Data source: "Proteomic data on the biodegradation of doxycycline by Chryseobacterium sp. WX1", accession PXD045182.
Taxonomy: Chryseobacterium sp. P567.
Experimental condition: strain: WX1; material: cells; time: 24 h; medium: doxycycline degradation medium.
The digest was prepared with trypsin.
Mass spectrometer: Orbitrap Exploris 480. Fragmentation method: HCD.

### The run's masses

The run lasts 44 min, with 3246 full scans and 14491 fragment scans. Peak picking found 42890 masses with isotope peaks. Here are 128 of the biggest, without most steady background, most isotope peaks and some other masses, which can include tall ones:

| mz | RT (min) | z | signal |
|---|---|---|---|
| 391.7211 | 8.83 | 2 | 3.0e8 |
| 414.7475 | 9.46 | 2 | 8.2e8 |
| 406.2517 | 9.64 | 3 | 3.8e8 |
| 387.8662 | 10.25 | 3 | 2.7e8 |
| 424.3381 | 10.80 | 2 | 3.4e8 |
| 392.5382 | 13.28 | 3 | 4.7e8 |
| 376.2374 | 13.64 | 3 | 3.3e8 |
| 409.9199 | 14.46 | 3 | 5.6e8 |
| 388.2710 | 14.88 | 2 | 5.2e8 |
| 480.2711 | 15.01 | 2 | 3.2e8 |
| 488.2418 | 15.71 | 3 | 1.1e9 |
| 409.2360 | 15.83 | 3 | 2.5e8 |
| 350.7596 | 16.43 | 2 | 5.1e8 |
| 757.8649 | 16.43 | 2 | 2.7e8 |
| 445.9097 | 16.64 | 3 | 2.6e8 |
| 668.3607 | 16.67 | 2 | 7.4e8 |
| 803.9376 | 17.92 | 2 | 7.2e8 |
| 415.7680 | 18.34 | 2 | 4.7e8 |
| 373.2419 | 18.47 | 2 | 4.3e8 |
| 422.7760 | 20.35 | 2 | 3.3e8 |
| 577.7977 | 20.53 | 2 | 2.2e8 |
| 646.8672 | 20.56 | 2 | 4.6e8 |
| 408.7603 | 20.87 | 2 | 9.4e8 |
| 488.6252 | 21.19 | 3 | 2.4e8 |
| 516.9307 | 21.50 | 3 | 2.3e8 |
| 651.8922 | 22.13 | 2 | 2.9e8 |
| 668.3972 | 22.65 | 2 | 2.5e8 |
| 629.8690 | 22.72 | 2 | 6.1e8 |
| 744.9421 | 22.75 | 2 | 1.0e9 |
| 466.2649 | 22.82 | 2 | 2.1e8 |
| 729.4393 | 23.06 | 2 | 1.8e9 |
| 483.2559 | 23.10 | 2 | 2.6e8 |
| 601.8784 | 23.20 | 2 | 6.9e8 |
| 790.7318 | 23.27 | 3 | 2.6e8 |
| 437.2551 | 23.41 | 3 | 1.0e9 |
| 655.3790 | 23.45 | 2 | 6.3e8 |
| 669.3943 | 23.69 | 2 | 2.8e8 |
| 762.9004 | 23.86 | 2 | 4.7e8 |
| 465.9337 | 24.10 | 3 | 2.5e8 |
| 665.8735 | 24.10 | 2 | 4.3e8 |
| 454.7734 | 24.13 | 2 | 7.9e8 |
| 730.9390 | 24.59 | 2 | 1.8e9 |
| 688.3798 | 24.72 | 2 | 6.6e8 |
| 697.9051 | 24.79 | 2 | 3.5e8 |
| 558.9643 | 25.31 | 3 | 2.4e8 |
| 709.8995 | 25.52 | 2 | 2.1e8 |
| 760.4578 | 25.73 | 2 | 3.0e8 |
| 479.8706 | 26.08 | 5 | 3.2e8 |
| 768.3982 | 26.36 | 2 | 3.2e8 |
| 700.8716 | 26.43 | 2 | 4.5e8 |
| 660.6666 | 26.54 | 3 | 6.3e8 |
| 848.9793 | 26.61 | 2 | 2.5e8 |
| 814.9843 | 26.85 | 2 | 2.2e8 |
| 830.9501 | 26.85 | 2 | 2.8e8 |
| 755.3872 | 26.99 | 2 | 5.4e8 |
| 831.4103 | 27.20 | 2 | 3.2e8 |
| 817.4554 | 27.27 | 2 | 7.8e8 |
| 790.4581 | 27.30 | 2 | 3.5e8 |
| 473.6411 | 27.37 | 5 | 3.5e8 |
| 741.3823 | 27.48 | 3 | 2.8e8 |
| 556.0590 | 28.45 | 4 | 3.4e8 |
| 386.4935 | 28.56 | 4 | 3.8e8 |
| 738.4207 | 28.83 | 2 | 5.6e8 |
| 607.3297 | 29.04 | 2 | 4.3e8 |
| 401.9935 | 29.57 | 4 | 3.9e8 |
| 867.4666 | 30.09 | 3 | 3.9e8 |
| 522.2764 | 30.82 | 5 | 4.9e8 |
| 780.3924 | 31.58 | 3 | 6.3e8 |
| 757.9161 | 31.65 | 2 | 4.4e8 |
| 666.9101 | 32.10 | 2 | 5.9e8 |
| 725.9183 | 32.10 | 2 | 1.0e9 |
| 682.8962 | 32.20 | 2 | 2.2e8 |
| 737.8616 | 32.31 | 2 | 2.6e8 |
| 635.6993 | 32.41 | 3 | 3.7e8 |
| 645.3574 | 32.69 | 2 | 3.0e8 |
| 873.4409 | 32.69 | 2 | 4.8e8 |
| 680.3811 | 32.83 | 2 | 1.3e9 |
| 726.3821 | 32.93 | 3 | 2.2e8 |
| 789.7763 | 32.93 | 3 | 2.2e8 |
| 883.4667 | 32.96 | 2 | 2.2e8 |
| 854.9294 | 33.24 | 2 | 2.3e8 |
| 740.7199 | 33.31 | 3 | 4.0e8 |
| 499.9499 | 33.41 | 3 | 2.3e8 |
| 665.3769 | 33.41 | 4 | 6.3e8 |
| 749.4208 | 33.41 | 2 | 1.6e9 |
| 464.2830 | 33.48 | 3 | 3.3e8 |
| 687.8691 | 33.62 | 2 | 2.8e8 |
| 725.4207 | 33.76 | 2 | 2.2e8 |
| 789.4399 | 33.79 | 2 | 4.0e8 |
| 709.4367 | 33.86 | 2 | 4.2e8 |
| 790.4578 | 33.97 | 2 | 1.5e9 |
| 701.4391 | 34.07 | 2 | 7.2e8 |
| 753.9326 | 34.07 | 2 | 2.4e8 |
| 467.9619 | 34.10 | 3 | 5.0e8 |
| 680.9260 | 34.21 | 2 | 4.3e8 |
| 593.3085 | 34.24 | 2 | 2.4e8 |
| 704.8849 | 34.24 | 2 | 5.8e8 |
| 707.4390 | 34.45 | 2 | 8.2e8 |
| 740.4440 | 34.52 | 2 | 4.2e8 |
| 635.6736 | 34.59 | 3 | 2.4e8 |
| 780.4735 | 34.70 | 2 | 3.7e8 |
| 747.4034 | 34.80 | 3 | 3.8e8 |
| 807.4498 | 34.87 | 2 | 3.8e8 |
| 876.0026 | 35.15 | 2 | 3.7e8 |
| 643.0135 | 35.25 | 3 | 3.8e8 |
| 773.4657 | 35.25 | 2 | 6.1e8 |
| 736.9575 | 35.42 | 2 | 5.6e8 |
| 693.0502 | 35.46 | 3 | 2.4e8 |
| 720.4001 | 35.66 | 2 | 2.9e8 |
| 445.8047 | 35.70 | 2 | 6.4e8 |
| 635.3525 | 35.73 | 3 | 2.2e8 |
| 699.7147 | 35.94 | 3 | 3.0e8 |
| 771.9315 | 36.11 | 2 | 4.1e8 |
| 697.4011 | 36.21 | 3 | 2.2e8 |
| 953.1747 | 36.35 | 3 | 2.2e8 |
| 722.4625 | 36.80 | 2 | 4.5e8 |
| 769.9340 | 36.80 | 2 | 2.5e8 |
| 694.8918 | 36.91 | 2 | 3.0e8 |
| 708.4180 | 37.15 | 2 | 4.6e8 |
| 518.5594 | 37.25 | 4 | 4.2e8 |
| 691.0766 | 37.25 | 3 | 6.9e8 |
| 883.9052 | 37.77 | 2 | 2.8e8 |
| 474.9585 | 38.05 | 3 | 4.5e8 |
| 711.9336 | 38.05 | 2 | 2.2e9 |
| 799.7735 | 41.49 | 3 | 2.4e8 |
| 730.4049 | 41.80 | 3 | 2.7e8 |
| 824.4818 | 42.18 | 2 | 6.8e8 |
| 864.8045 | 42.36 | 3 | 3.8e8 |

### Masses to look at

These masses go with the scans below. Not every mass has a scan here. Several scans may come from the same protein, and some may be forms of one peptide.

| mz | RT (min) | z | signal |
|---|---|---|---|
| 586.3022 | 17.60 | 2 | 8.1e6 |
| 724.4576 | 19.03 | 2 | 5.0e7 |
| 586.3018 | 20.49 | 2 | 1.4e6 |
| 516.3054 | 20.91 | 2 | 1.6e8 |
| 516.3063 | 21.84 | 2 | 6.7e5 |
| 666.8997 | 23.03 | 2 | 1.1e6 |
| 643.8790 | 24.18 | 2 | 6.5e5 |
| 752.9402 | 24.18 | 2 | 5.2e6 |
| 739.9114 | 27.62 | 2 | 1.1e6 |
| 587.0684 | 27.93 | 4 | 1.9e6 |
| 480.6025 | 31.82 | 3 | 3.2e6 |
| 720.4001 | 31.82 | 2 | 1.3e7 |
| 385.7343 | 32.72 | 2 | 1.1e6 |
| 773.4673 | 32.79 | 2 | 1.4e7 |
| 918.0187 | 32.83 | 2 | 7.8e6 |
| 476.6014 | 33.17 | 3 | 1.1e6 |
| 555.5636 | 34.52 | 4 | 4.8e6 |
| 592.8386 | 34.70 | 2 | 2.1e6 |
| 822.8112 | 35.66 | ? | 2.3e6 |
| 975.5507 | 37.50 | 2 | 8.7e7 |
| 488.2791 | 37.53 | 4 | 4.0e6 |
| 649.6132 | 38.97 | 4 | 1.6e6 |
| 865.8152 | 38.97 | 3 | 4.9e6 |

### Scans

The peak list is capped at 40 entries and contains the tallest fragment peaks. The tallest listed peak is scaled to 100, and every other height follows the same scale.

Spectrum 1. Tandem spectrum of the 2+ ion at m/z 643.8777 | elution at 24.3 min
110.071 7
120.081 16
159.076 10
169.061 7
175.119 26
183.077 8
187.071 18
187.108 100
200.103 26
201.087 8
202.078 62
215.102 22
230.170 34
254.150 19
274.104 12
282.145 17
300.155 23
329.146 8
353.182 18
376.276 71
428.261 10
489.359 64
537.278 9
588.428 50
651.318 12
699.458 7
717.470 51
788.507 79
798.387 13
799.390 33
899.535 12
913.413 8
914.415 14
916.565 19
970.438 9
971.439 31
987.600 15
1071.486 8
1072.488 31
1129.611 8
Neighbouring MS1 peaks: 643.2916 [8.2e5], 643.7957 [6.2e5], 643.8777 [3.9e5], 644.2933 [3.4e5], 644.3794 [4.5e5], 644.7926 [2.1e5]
Best candidate: EGIAQAEVIK(tmt) (confidence 99%)
Protein: Band 7 family protein (AOB46_13945, A0A0N0IVG0, Chryseobacterium indologenes)
Peak identities:
- 788.507: y5
- 376.276: y1
- 489.359: y2
- 717.470: y4
- 588.428: y3
- 230.170: intact tag
- 200.103: int AQ
- 300.155: b3
- 916.565: y6
- 187.071: b2
- 353.182: b4-H2O
- 282.145: b3-H2O
- 987.600: y7
- 899.535: y6-NH3
- 159.076: a2
- 329.146: int QAE
- 183.077: int AE-H2O
- 201.087: int AE
- 699.458: y4-H2O
- 169.061: b2-H2O

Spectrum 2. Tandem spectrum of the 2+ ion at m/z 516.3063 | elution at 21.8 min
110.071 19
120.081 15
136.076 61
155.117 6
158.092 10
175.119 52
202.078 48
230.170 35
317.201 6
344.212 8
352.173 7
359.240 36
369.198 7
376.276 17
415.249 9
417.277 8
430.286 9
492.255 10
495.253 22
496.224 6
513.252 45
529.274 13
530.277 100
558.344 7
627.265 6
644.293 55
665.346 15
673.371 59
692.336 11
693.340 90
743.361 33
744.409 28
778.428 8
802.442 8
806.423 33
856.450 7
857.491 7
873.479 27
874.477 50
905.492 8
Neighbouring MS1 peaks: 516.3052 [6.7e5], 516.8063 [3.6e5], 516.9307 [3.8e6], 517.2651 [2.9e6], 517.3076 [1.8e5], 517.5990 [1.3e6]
Best candidate: (tmt)-SIQDAIR (confidence 98%)
Protein: Band 7 family protein (AOB46_13945, A0A0N0IVG0, Chryseobacterium indologenes)
Peak identities:
- 673.371: b4
- 175.119: y1
- 359.240: y3
- 230.170: intact tag
- 744.409: b5
- 158.092: y1-NH3
- 430.286: b2
- 857.491: b6
- 558.344: b3
- 317.201: b1
Probable second peptide in the scan: (tmt)-NADYIVMGSHGR [z=3] - y3 369.198, b2 415.249, y5 513.252, b3 530.277, y6 644.293, b4 693.340, y7 743.361, b5 806.423, y8 856.450, b6 905.492

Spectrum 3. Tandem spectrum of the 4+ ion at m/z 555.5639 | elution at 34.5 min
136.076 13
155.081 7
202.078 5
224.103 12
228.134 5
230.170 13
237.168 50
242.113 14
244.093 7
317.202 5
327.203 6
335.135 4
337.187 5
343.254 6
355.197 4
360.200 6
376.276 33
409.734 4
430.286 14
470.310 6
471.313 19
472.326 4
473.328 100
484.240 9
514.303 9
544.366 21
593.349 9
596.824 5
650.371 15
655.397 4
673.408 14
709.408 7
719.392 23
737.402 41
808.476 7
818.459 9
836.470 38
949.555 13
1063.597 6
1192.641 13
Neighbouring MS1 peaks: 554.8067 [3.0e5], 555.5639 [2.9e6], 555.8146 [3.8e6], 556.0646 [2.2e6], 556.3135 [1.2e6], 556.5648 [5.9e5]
Best candidate: (tmt)-SIYGSVINEPGSLEAPK(tmt) (confidence 99%)
Protein: T9SS type A sorting domain-containing protein (EU348_09295, A0A411DLX3, Chryseobacterium indologenes)
Peak identities:
- 473.328: y2
- 237.168: y2++
- 737.402: b5
- 836.470: b6
- 376.276: y1
- 719.392: b5-H2O
- 544.366: y3
- 650.371: b4
- 242.113: int PGS
- 430.286: b2
- 673.408: y4
- 949.555: b7
- 230.170: intact tag
- 1192.641: b9
- 136.076: imm(Y)
- 224.103: int PGS-H2O
- 514.303: y8++
- 593.349: b3
- 484.240: int PGSLE
- 818.459: b6-H2O
- 808.476: a6
- 155.081: int PG
- 244.093: int NE
- 709.408: a5
- 1063.597: b8
- 327.203: int VIN
- 228.134: int IN
- 317.202: b1
- 655.397: y4-H2O
- 355.197: int PGSL

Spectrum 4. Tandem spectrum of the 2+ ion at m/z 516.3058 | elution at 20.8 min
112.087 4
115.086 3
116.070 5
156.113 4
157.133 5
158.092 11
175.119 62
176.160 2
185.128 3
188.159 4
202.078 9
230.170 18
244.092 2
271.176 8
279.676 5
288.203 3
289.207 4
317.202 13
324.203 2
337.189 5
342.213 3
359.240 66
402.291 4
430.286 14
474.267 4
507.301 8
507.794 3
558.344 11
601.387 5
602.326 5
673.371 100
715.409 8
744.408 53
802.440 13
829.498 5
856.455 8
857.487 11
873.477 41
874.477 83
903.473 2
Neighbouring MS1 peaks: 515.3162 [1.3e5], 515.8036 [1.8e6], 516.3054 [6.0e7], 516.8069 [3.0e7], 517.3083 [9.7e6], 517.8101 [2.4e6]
The same precursor as scan 2. Recurring here: scan 2's b1, b2, b3, b4, b5, b6, y1 and y3.
Best candidate: (tmt)-SIQDAIR (confidence 99%)
Protein: Band 7 family protein (AOB46_13945, A0A0N0IVG0, Chryseobacterium indologenes)
Peak identities:
- 673.371: b4
- 359.240: y3
- 175.119: y1
- 744.408: b5
- 230.170: intact tag
- 430.286: b2
- 317.202: b1
- 158.092: y1-NH3
- 857.487: b6
- 558.344: b3
- 271.176: y2-NH3
- 715.409: y6
- 507.301: p-H2O++
- 602.326: y5
- 157.133: int AI-CO
- 829.498: a6
- 402.291: a2
- 112.087: imm(R-NH3)
- 474.267: y4
- 289.207: a1
- 342.213: y3-NH3
- 185.128: int AI
- 288.203: y2
- 507.794: p-NH3++
- 244.092: int QD

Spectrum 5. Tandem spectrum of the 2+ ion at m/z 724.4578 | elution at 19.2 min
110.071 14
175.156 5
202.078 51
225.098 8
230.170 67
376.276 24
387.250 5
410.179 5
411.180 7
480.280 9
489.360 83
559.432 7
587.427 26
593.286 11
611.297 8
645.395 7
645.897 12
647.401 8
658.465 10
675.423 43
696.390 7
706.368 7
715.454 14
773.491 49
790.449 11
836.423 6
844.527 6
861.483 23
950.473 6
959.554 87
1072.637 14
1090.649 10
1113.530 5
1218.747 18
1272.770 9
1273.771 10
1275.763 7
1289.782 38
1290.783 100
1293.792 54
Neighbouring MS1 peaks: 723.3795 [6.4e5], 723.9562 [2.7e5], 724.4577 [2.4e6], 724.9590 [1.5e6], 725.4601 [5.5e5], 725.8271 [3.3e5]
Best candidate: (tmt)-K(tmt)ADADLK(tmt) (confidence 99%)
Protein: OmpH family outer membrane protein (EG352_13220, A0A1Z3W5B4, Chryseobacterium indologenes)
Peak identities:
- 959.554: b5
- 489.360: y2
- 230.170: intact tag
- 773.491: b3
- 675.423: y4
- 587.427: b1
- 376.276: y1
- 861.483: y6
- 715.454: p-H2O++
- 1072.637: b6
- 790.449: y5
- 658.465: b2
- 480.280: b5++
- 559.432: a1
- 844.527: b4

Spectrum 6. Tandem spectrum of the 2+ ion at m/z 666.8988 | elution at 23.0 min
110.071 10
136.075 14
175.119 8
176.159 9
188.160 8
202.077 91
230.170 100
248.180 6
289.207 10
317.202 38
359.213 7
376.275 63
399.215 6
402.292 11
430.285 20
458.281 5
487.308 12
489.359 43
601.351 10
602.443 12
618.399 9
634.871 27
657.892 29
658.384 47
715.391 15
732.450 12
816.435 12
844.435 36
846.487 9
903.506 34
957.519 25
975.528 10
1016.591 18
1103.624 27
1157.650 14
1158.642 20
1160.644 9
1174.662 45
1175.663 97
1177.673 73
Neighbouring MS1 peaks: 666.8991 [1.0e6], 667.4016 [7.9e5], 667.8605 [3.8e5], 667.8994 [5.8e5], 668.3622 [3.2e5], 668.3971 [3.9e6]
Best candidate: (tmt)-SLGNNELK(tmt) (confidence 99%)
Protein: Membrane protein insertase YidC (yidC, A0A411DKB3, Chryseobacterium indologenes)
Peak identities:
- 230.170: intact tag
- 376.275: y1
- 658.384: p-NH3++
- 489.359: y2
- 317.202: b1
- 844.435: b6
- 903.506: y6
- 657.892: p-H2O++
- 957.519: b7
- 430.285: b2
- 1016.591: y7
- 715.391: b5
- 816.435: a6
- 732.450: y4
- 487.308: b3
- 402.292: a2
- 601.351: b4
- 289.207: a1
- 618.399: y3
- 846.487: y5

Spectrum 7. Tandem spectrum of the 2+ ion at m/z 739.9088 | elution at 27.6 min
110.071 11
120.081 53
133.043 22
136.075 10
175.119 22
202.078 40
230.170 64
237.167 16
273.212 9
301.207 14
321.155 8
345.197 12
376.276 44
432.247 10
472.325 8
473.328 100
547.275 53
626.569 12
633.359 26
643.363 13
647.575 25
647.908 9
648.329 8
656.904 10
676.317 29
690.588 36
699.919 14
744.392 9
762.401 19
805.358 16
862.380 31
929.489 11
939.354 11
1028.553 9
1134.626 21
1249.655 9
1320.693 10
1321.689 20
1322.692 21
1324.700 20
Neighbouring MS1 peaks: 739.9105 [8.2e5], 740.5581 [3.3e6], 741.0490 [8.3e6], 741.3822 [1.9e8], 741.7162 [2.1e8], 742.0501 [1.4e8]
Best candidate: (tmt)-DGLQAQSVLYR (confidence 70%)
Protein: prolyl oligopeptidase (EU348_13480, A0A411DP54, Chryseobacterium indologenes), if the peptide is right
Peak identities:
- 230.170: intact tag
- 175.119: y1
- 1134.626: y10
- 643.363: b4
- 345.197: b1
- 929.489: b7
- 136.075: imm(Y)
- 1028.553: b8
- 321.155: y2-NH3

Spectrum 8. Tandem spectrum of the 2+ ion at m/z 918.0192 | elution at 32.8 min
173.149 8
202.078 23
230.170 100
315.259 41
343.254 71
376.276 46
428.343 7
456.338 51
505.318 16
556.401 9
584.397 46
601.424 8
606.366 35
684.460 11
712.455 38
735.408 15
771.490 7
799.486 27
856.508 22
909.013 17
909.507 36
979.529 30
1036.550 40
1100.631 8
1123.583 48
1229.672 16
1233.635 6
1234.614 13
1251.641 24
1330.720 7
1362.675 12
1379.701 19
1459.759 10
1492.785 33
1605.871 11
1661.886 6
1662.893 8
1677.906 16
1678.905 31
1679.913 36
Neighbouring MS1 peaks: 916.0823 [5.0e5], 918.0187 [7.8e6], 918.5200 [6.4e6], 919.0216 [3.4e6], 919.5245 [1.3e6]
Best candidate: (tmt)-ILQQSGPFETEK(tmt) (confidence 99%)
Protein: DUF4407 domain-containing protein (AOB46_19540, A0A0N0IUF1, Chryseobacterium indologenes)
Peak identities:
- 230.170: intact tag
- 343.254: b1
- 456.338: b2
- 1123.583: y8
- 584.397: b3
- 376.276: y1
- 315.259: a1
- 1036.550: y7
- 712.455: b4
- 909.507: p-NH3++
- 606.366: y3
- 1492.785: y11
- 979.529: y6
- 799.486: b5
- 1251.641: y9
- 856.508: b6
- 1379.701: y10
- 909.013: p-H2O++
- 1229.672: b9
- 505.318: y2
- 735.408: y4
- 1234.614: y9-NH3
- 1362.675: y10-NH3
- 684.460: a4
- 1459.759: b11
- 556.401: a3
- 1100.631: b8
- 428.343: a2
- 771.490: a5
- 1330.720: b10
- 1233.635: y9-H2O

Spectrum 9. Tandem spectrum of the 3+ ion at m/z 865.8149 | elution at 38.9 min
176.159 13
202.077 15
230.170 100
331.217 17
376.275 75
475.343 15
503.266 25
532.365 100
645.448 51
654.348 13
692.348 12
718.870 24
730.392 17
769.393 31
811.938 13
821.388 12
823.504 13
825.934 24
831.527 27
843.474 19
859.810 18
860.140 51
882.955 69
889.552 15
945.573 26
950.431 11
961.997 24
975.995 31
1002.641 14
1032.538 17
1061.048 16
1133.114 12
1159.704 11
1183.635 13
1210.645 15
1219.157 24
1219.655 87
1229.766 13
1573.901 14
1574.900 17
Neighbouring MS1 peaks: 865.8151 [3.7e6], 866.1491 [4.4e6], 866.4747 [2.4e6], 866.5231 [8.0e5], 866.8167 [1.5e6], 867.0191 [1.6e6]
Best candidate: (tmt)-TTMEEEK(tmt)ETLNWIGVK(tmt) (confidence 99%)
Protein: Membrane protein insertase YidC (yidC, A0A411DKB3, Chryseobacterium indologenes)
Peak identities:
- 230.170: intact tag
- 532.365: y3
- 376.275: y1
- 882.955: b11++
- 860.140: p-NH3+++
- 645.448: y4
- 975.995: b12++
- 769.393: b9++
- 831.527: y5
- 945.573: y6
- 825.934: b10++
- 718.870: b8++
- 859.810: p-H2O+++
- 331.217: b1
- 1032.538: b13++
- 1061.048: b14++
- 475.343: y2
- 823.504: y10++
- 654.348: b7++
- 692.348: b4
- 1133.114: y15++
- 821.388: b5
- 950.431: b6
- 1159.704: y8

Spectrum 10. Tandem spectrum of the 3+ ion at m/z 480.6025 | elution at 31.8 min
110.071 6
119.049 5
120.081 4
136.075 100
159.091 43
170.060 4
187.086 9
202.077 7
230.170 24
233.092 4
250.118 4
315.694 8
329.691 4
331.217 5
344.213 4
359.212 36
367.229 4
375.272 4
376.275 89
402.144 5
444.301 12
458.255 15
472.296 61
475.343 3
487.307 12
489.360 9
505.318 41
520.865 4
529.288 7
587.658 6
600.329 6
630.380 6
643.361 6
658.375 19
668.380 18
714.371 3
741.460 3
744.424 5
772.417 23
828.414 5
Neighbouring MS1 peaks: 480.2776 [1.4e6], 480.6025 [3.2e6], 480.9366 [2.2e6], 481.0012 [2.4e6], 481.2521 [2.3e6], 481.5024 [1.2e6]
Best candidate: (tmt)-EIWNYEK(tmt) (confidence 99%)
Protein: prolyl oligopeptidase (EU348_13480, A0A411DP54, Chryseobacterium indologenes)
Peak identities:
- 136.075: imm(Y)
- 376.275: y1
- 472.296: b2
- 159.091: imm(W)
- 505.318: y2
- 359.212: b1
- 230.170: intact tag
- 772.417: b4
- 658.375: b3
- 668.380: y3
- 444.301: a2
- 487.307: y2-H2O
- 630.380: a3
- 331.217: a1
- 744.424: a4

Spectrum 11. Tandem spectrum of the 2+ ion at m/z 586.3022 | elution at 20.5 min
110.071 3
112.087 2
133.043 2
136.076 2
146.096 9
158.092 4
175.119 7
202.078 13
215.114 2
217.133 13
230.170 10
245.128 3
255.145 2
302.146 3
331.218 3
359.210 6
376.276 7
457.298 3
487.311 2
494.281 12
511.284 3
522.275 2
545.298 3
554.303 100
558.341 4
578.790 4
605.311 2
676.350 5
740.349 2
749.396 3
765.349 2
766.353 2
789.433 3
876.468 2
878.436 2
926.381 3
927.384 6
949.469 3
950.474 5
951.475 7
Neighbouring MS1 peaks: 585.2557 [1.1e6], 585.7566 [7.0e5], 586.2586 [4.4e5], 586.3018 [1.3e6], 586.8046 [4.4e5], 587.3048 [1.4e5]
Best candidate: (tmt)-EYM(ox)ALSGR (confidence 99%)
Protein: prolyl oligopeptidase (EU348_13480, A0A411DP54, Chryseobacterium indologenes)
Peak identities:
- 554.303: p-CH4SO++
- 494.281: a2
- 230.170: intact tag
- 175.119: y1
- 359.210: b1
- 676.350: b4-CH4SO
- 158.092: y1-NH3
- 302.146: y3-NH3
- 749.396: y7-CH4SO
- 789.433: b5-CH4SO
- 331.218: a1
- 740.349: b4
- 605.311: b3-CH4SO
- 136.076: imm(Y)
- 522.275: b2
- 876.468: b6-CH4SO
- 215.114: y2-NH3
- 112.087: imm(R-NH3)

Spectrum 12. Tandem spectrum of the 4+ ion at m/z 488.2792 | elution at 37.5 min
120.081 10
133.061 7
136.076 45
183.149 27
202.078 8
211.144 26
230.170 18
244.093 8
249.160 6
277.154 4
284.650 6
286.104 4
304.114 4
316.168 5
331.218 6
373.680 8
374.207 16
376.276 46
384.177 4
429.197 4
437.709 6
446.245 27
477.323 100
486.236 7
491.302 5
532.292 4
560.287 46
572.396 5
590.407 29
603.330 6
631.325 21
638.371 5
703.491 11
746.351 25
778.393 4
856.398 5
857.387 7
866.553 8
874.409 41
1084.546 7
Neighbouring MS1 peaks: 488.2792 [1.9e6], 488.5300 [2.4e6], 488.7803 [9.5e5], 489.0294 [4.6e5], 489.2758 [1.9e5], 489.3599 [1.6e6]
Best candidate: (tmt)-TDNADQPLYLITK(tmt) (confidence 99%)
Protein: Membrane protein insertase YidC (yidC, A0A411DKB3, Chryseobacterium indologenes)
Peak identities:
- 477.323: y2
- 560.287: b3
- 376.276: y1
- 136.076: imm(Y)
- 874.409: b6
- 590.407: y3
- 183.149: int PL-CO
- 446.245: b2
- 211.144: int PL
- 746.351: b5
- 631.325: b4
- 230.170: intact tag
- 374.207: int PLY
- 703.491: y4
- 866.553: y5
- 244.093: int DQ
- 1084.546: b8
- 857.387: b6-NH3
- 249.160: int LY-CO
- 331.218: b1
- 603.330: a4
- 856.398: b6-H2O
- 572.396: y3-H2O
- 532.292: a3
- 277.154: int LY

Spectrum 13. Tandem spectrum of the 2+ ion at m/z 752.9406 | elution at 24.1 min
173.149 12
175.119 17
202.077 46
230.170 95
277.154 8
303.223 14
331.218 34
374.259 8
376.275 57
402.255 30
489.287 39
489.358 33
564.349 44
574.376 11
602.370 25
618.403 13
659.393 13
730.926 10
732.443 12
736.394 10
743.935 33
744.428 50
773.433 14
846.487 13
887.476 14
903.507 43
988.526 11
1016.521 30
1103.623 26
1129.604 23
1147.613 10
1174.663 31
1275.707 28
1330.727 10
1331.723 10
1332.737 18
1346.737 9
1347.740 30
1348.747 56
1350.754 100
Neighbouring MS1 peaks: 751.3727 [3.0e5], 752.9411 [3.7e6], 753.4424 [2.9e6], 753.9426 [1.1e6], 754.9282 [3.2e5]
Compared with scan 6, the neutral mass is about 172.08 Da heavier. Shared peaks include scan 6's y1, y2, y3, y4, y5 and y6. Moved by the same mass: scan 6's b1 to 489.287 (b3 here), b2 to 602.370 (b4 here), b3 to 659.393 (b5 here), b4 to 773.433 (b6 here), b5 to 887.476 (b7 here).
Best candidate: (tmt)-TASLGNNELK(tmt) (confidence 99%)
Protein: Membrane protein insertase YidC (yidC, A0A411DKB3, Chryseobacterium indologenes)
Peak identities:
- 230.170: intact tag
- 376.275: y1
- 744.428: p-NH3++
- 903.507: y6
- 489.287: b3
- 331.218: b1
- 489.358: y2
- 743.935: p-H2O++
- 1174.663: y9
- 1016.521: b8
- 402.255: b2
- 1103.623: y8
- 602.370: b4
- 1129.604: b9
- 773.433: b6
- 887.476: b7
- 303.223: a1
- 659.393: b5
- 846.487: y5
- 618.403: y3
- 732.443: y4
- 988.526: a8
- 574.376: a4
- 374.259: a2

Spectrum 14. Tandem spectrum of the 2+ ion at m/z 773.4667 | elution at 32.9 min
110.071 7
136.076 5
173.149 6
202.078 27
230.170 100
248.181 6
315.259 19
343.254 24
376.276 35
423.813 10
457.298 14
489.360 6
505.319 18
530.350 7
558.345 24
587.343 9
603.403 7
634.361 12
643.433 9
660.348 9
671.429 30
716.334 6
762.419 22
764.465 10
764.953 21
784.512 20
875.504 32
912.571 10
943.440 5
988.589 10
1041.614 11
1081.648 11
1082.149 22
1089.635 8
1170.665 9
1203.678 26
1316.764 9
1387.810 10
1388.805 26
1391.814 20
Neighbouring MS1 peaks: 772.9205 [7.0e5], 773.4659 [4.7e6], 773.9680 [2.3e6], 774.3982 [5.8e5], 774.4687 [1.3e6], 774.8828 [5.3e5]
Best candidate: (tmt)-INTIIQEEK(tmt) (confidence 99%)
Protein: PorT family protein (EU348_13540, A0A411DPB4, Chryseobacterium indologenes)
Peak identities:
- 230.170: intact tag
- 376.276: y1
- 875.504: y5
- 671.429: b4
- 1203.678: y8
- 343.254: b1
- 558.345: b3
- 762.419: y4
- 764.953: p-NH3++
- 784.512: b5
- 315.259: a1
- 505.319: y2
- 457.298: b2
- 634.361: y3
- 1041.614: b7
- 988.589: y6
- 912.571: b6
- 764.465: p-H2O++
- 643.433: a4
- 1170.665: b8
- 1089.635: y7
- 530.350: a3

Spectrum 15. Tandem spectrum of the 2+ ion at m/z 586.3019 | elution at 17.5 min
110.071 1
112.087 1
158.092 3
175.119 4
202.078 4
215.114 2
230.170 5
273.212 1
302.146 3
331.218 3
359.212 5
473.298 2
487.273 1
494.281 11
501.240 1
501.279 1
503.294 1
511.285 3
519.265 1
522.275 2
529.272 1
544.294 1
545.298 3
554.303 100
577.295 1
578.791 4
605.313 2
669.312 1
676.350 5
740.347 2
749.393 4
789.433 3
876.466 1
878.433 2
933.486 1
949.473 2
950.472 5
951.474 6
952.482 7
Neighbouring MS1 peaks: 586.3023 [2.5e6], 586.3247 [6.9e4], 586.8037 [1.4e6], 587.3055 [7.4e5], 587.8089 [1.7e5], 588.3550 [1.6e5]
Same precursor as scan 11, but 3 min earlier. Recurring here: scan 11's b1, b2, b4 and y1.
Best candidate: (tmt)-EYM(ox)ALSGR (confidence 99%)
Protein: prolyl oligopeptidase (EU348_13480, A0A411DP54, Chryseobacterium indologenes)
Peak identities:
- 554.303: p-CH4SO++
- 494.281: a2
- 676.350: b4-CH4SO
- 359.212: b1
- 230.170: intact tag
- 175.119: y1
- 749.393: y7-CH4SO
- 789.433: b5-CH4SO
- 158.092: y1-NH3
- 302.146: y3-NH3
- 331.218: a1
- 740.347: b4
- 605.313: b3-CH4SO
- 522.275: b2
- 215.114: y2-NH3
- 876.466: b6-CH4SO
- 112.087: imm(R-NH3)
- 503.294: y5
- 933.486: b7-CH4SO
- 577.295: p-H2O++
- 669.312: b3

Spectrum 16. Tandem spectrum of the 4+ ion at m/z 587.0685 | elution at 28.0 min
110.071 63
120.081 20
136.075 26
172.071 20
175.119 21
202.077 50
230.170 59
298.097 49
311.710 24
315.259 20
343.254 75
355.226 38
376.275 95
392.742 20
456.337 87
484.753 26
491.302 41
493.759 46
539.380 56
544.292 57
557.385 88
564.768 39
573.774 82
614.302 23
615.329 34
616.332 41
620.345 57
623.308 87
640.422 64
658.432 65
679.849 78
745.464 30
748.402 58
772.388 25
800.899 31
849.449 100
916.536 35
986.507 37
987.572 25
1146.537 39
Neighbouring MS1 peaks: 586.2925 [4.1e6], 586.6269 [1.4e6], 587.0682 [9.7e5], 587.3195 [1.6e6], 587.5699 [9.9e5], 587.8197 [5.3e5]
Best candidate: (tmt)-IITTSGGGALVC(cam)HTQEDK(tmt) (confidence 99%)
Protein: GDP-perosamine synthase (EU348_05020, A0A411DJP1, Chryseobacterium indologenes)
Peak identities:
- 849.449: y5
- 376.275: y1
- 557.385: b3
- 456.337: b2
- 623.308: y8++
- 573.774: y7++
- 679.849: y9++
- 343.254: b1
- 658.432: b4
- 640.422: b4-H2O
- 110.071: imm(H)
- 230.170: intact tag
- 748.402: y4
- 620.345: y3
- 539.380: b3-H2O
- 298.097: int C(cam)H
- 493.759: y6++
- 491.302: y2
- 1146.537: y7
- 564.768: y7-H2O++
- 986.507: y6
- 916.536: b8
- 800.899: y13++
- 745.464: b5
- 484.753: y6-H2O++
- 772.388: y12++
- 987.572: b9
- 614.302: y8-H2O++
- 172.071: int GGG
- 315.259: a1

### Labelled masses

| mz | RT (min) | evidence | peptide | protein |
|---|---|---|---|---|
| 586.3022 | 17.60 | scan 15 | (tmt)-EYM(ox)ALSGR | prolyl oligopeptidase (A0A411DP54) |
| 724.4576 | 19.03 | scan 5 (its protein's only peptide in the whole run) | (tmt)-K(tmt)ADADLK(tmt) | OmpH family outer membrane protein (A0A1Z3W5B4) (rests on one peptide) |
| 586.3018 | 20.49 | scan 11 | (tmt)-EYM(ox)ALSGR | prolyl oligopeptidase (A0A411DP54) |
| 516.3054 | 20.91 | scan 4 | (tmt)-SIQDAIR | Band 7 family protein (A0A0N0IVG0) |
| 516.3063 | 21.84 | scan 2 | (tmt)-SIQDAIR | Band 7 family protein (A0A0N0IVG0) |
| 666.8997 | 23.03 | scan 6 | (tmt)-SLGNNELK(tmt) | yidC |
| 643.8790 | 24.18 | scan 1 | EGIAQAEVIK(tmt) | Band 7 family protein (A0A0N0IVG0) |
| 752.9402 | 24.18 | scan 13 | (tmt)-TASLGNNELK(tmt) | yidC |
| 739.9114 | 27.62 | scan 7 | (tmt)-DGLQAQSVLYR (uncertain) | prolyl oligopeptidase (A0A411DP54), if the peptide is right |
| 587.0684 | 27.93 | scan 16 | (tmt)-IITTSGGGALVC(cam)HTQEDK(tmt) | GDP-perosamine synthase (A0A411DJP1) |
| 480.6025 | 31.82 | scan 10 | (tmt)-EIWNYEK(tmt) | prolyl oligopeptidase (A0A411DP54) |
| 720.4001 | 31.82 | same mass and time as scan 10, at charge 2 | (tmt)-EIWNYEK(tmt) | prolyl oligopeptidase (A0A411DP54) |
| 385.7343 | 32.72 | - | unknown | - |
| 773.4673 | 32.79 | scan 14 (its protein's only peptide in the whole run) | (tmt)-INTIIQEEK(tmt) | PorT family protein (A0A411DPB4) (rests on one peptide) |
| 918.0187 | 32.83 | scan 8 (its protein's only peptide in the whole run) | (tmt)-ILQQSGPFETEK(tmt) | DUF4407 domain-containing protein (A0A0N0IUF1) (rests on one peptide) |
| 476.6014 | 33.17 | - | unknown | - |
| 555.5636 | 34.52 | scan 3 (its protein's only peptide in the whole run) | (tmt)-SIYGSVINEPGSLEAPK(tmt) | T9SS type A sorting domain-containing protein (A0A411DLX3) (rests on one peptide) |
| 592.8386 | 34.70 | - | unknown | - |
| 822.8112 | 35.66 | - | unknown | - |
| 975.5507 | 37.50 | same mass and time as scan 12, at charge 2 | (tmt)-TDNADQPLYLITK(tmt) | yidC |
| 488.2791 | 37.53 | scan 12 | (tmt)-TDNADQPLYLITK(tmt) | yidC |
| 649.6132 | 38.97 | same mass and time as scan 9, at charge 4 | (tmt)-TTMEEEK(tmt)ETLNWIGVK(tmt) | yidC |
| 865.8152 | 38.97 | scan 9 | (tmt)-TTMEEEK(tmt)ETLNWIGVK(tmt) | yidC |

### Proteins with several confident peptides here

- Scans 1, 2 and 4: 2 peptides of Band 7 family protein (AOB46_13945, A0A0N0IVG0, Chryseobacterium indologenes). These scans cover residues 346-352 and 485-494 of its 673 residues.
- Scans 6, 9, 12 and 13: 4 peptides of Membrane protein insertase YidC (yidC, A0A411DKB3, Chryseobacterium indologenes). These scans cover residues 72-81, 106-118 and 232-247 of its 599 residues.
- Scans 10, 11 and 15: 2 peptides of prolyl oligopeptidase (EU348_13480, A0A411DP54, Chryseobacterium indologenes). These scans cover residues 86-92 and 545-552 of its 700 residues. Scan 7 may belong here too.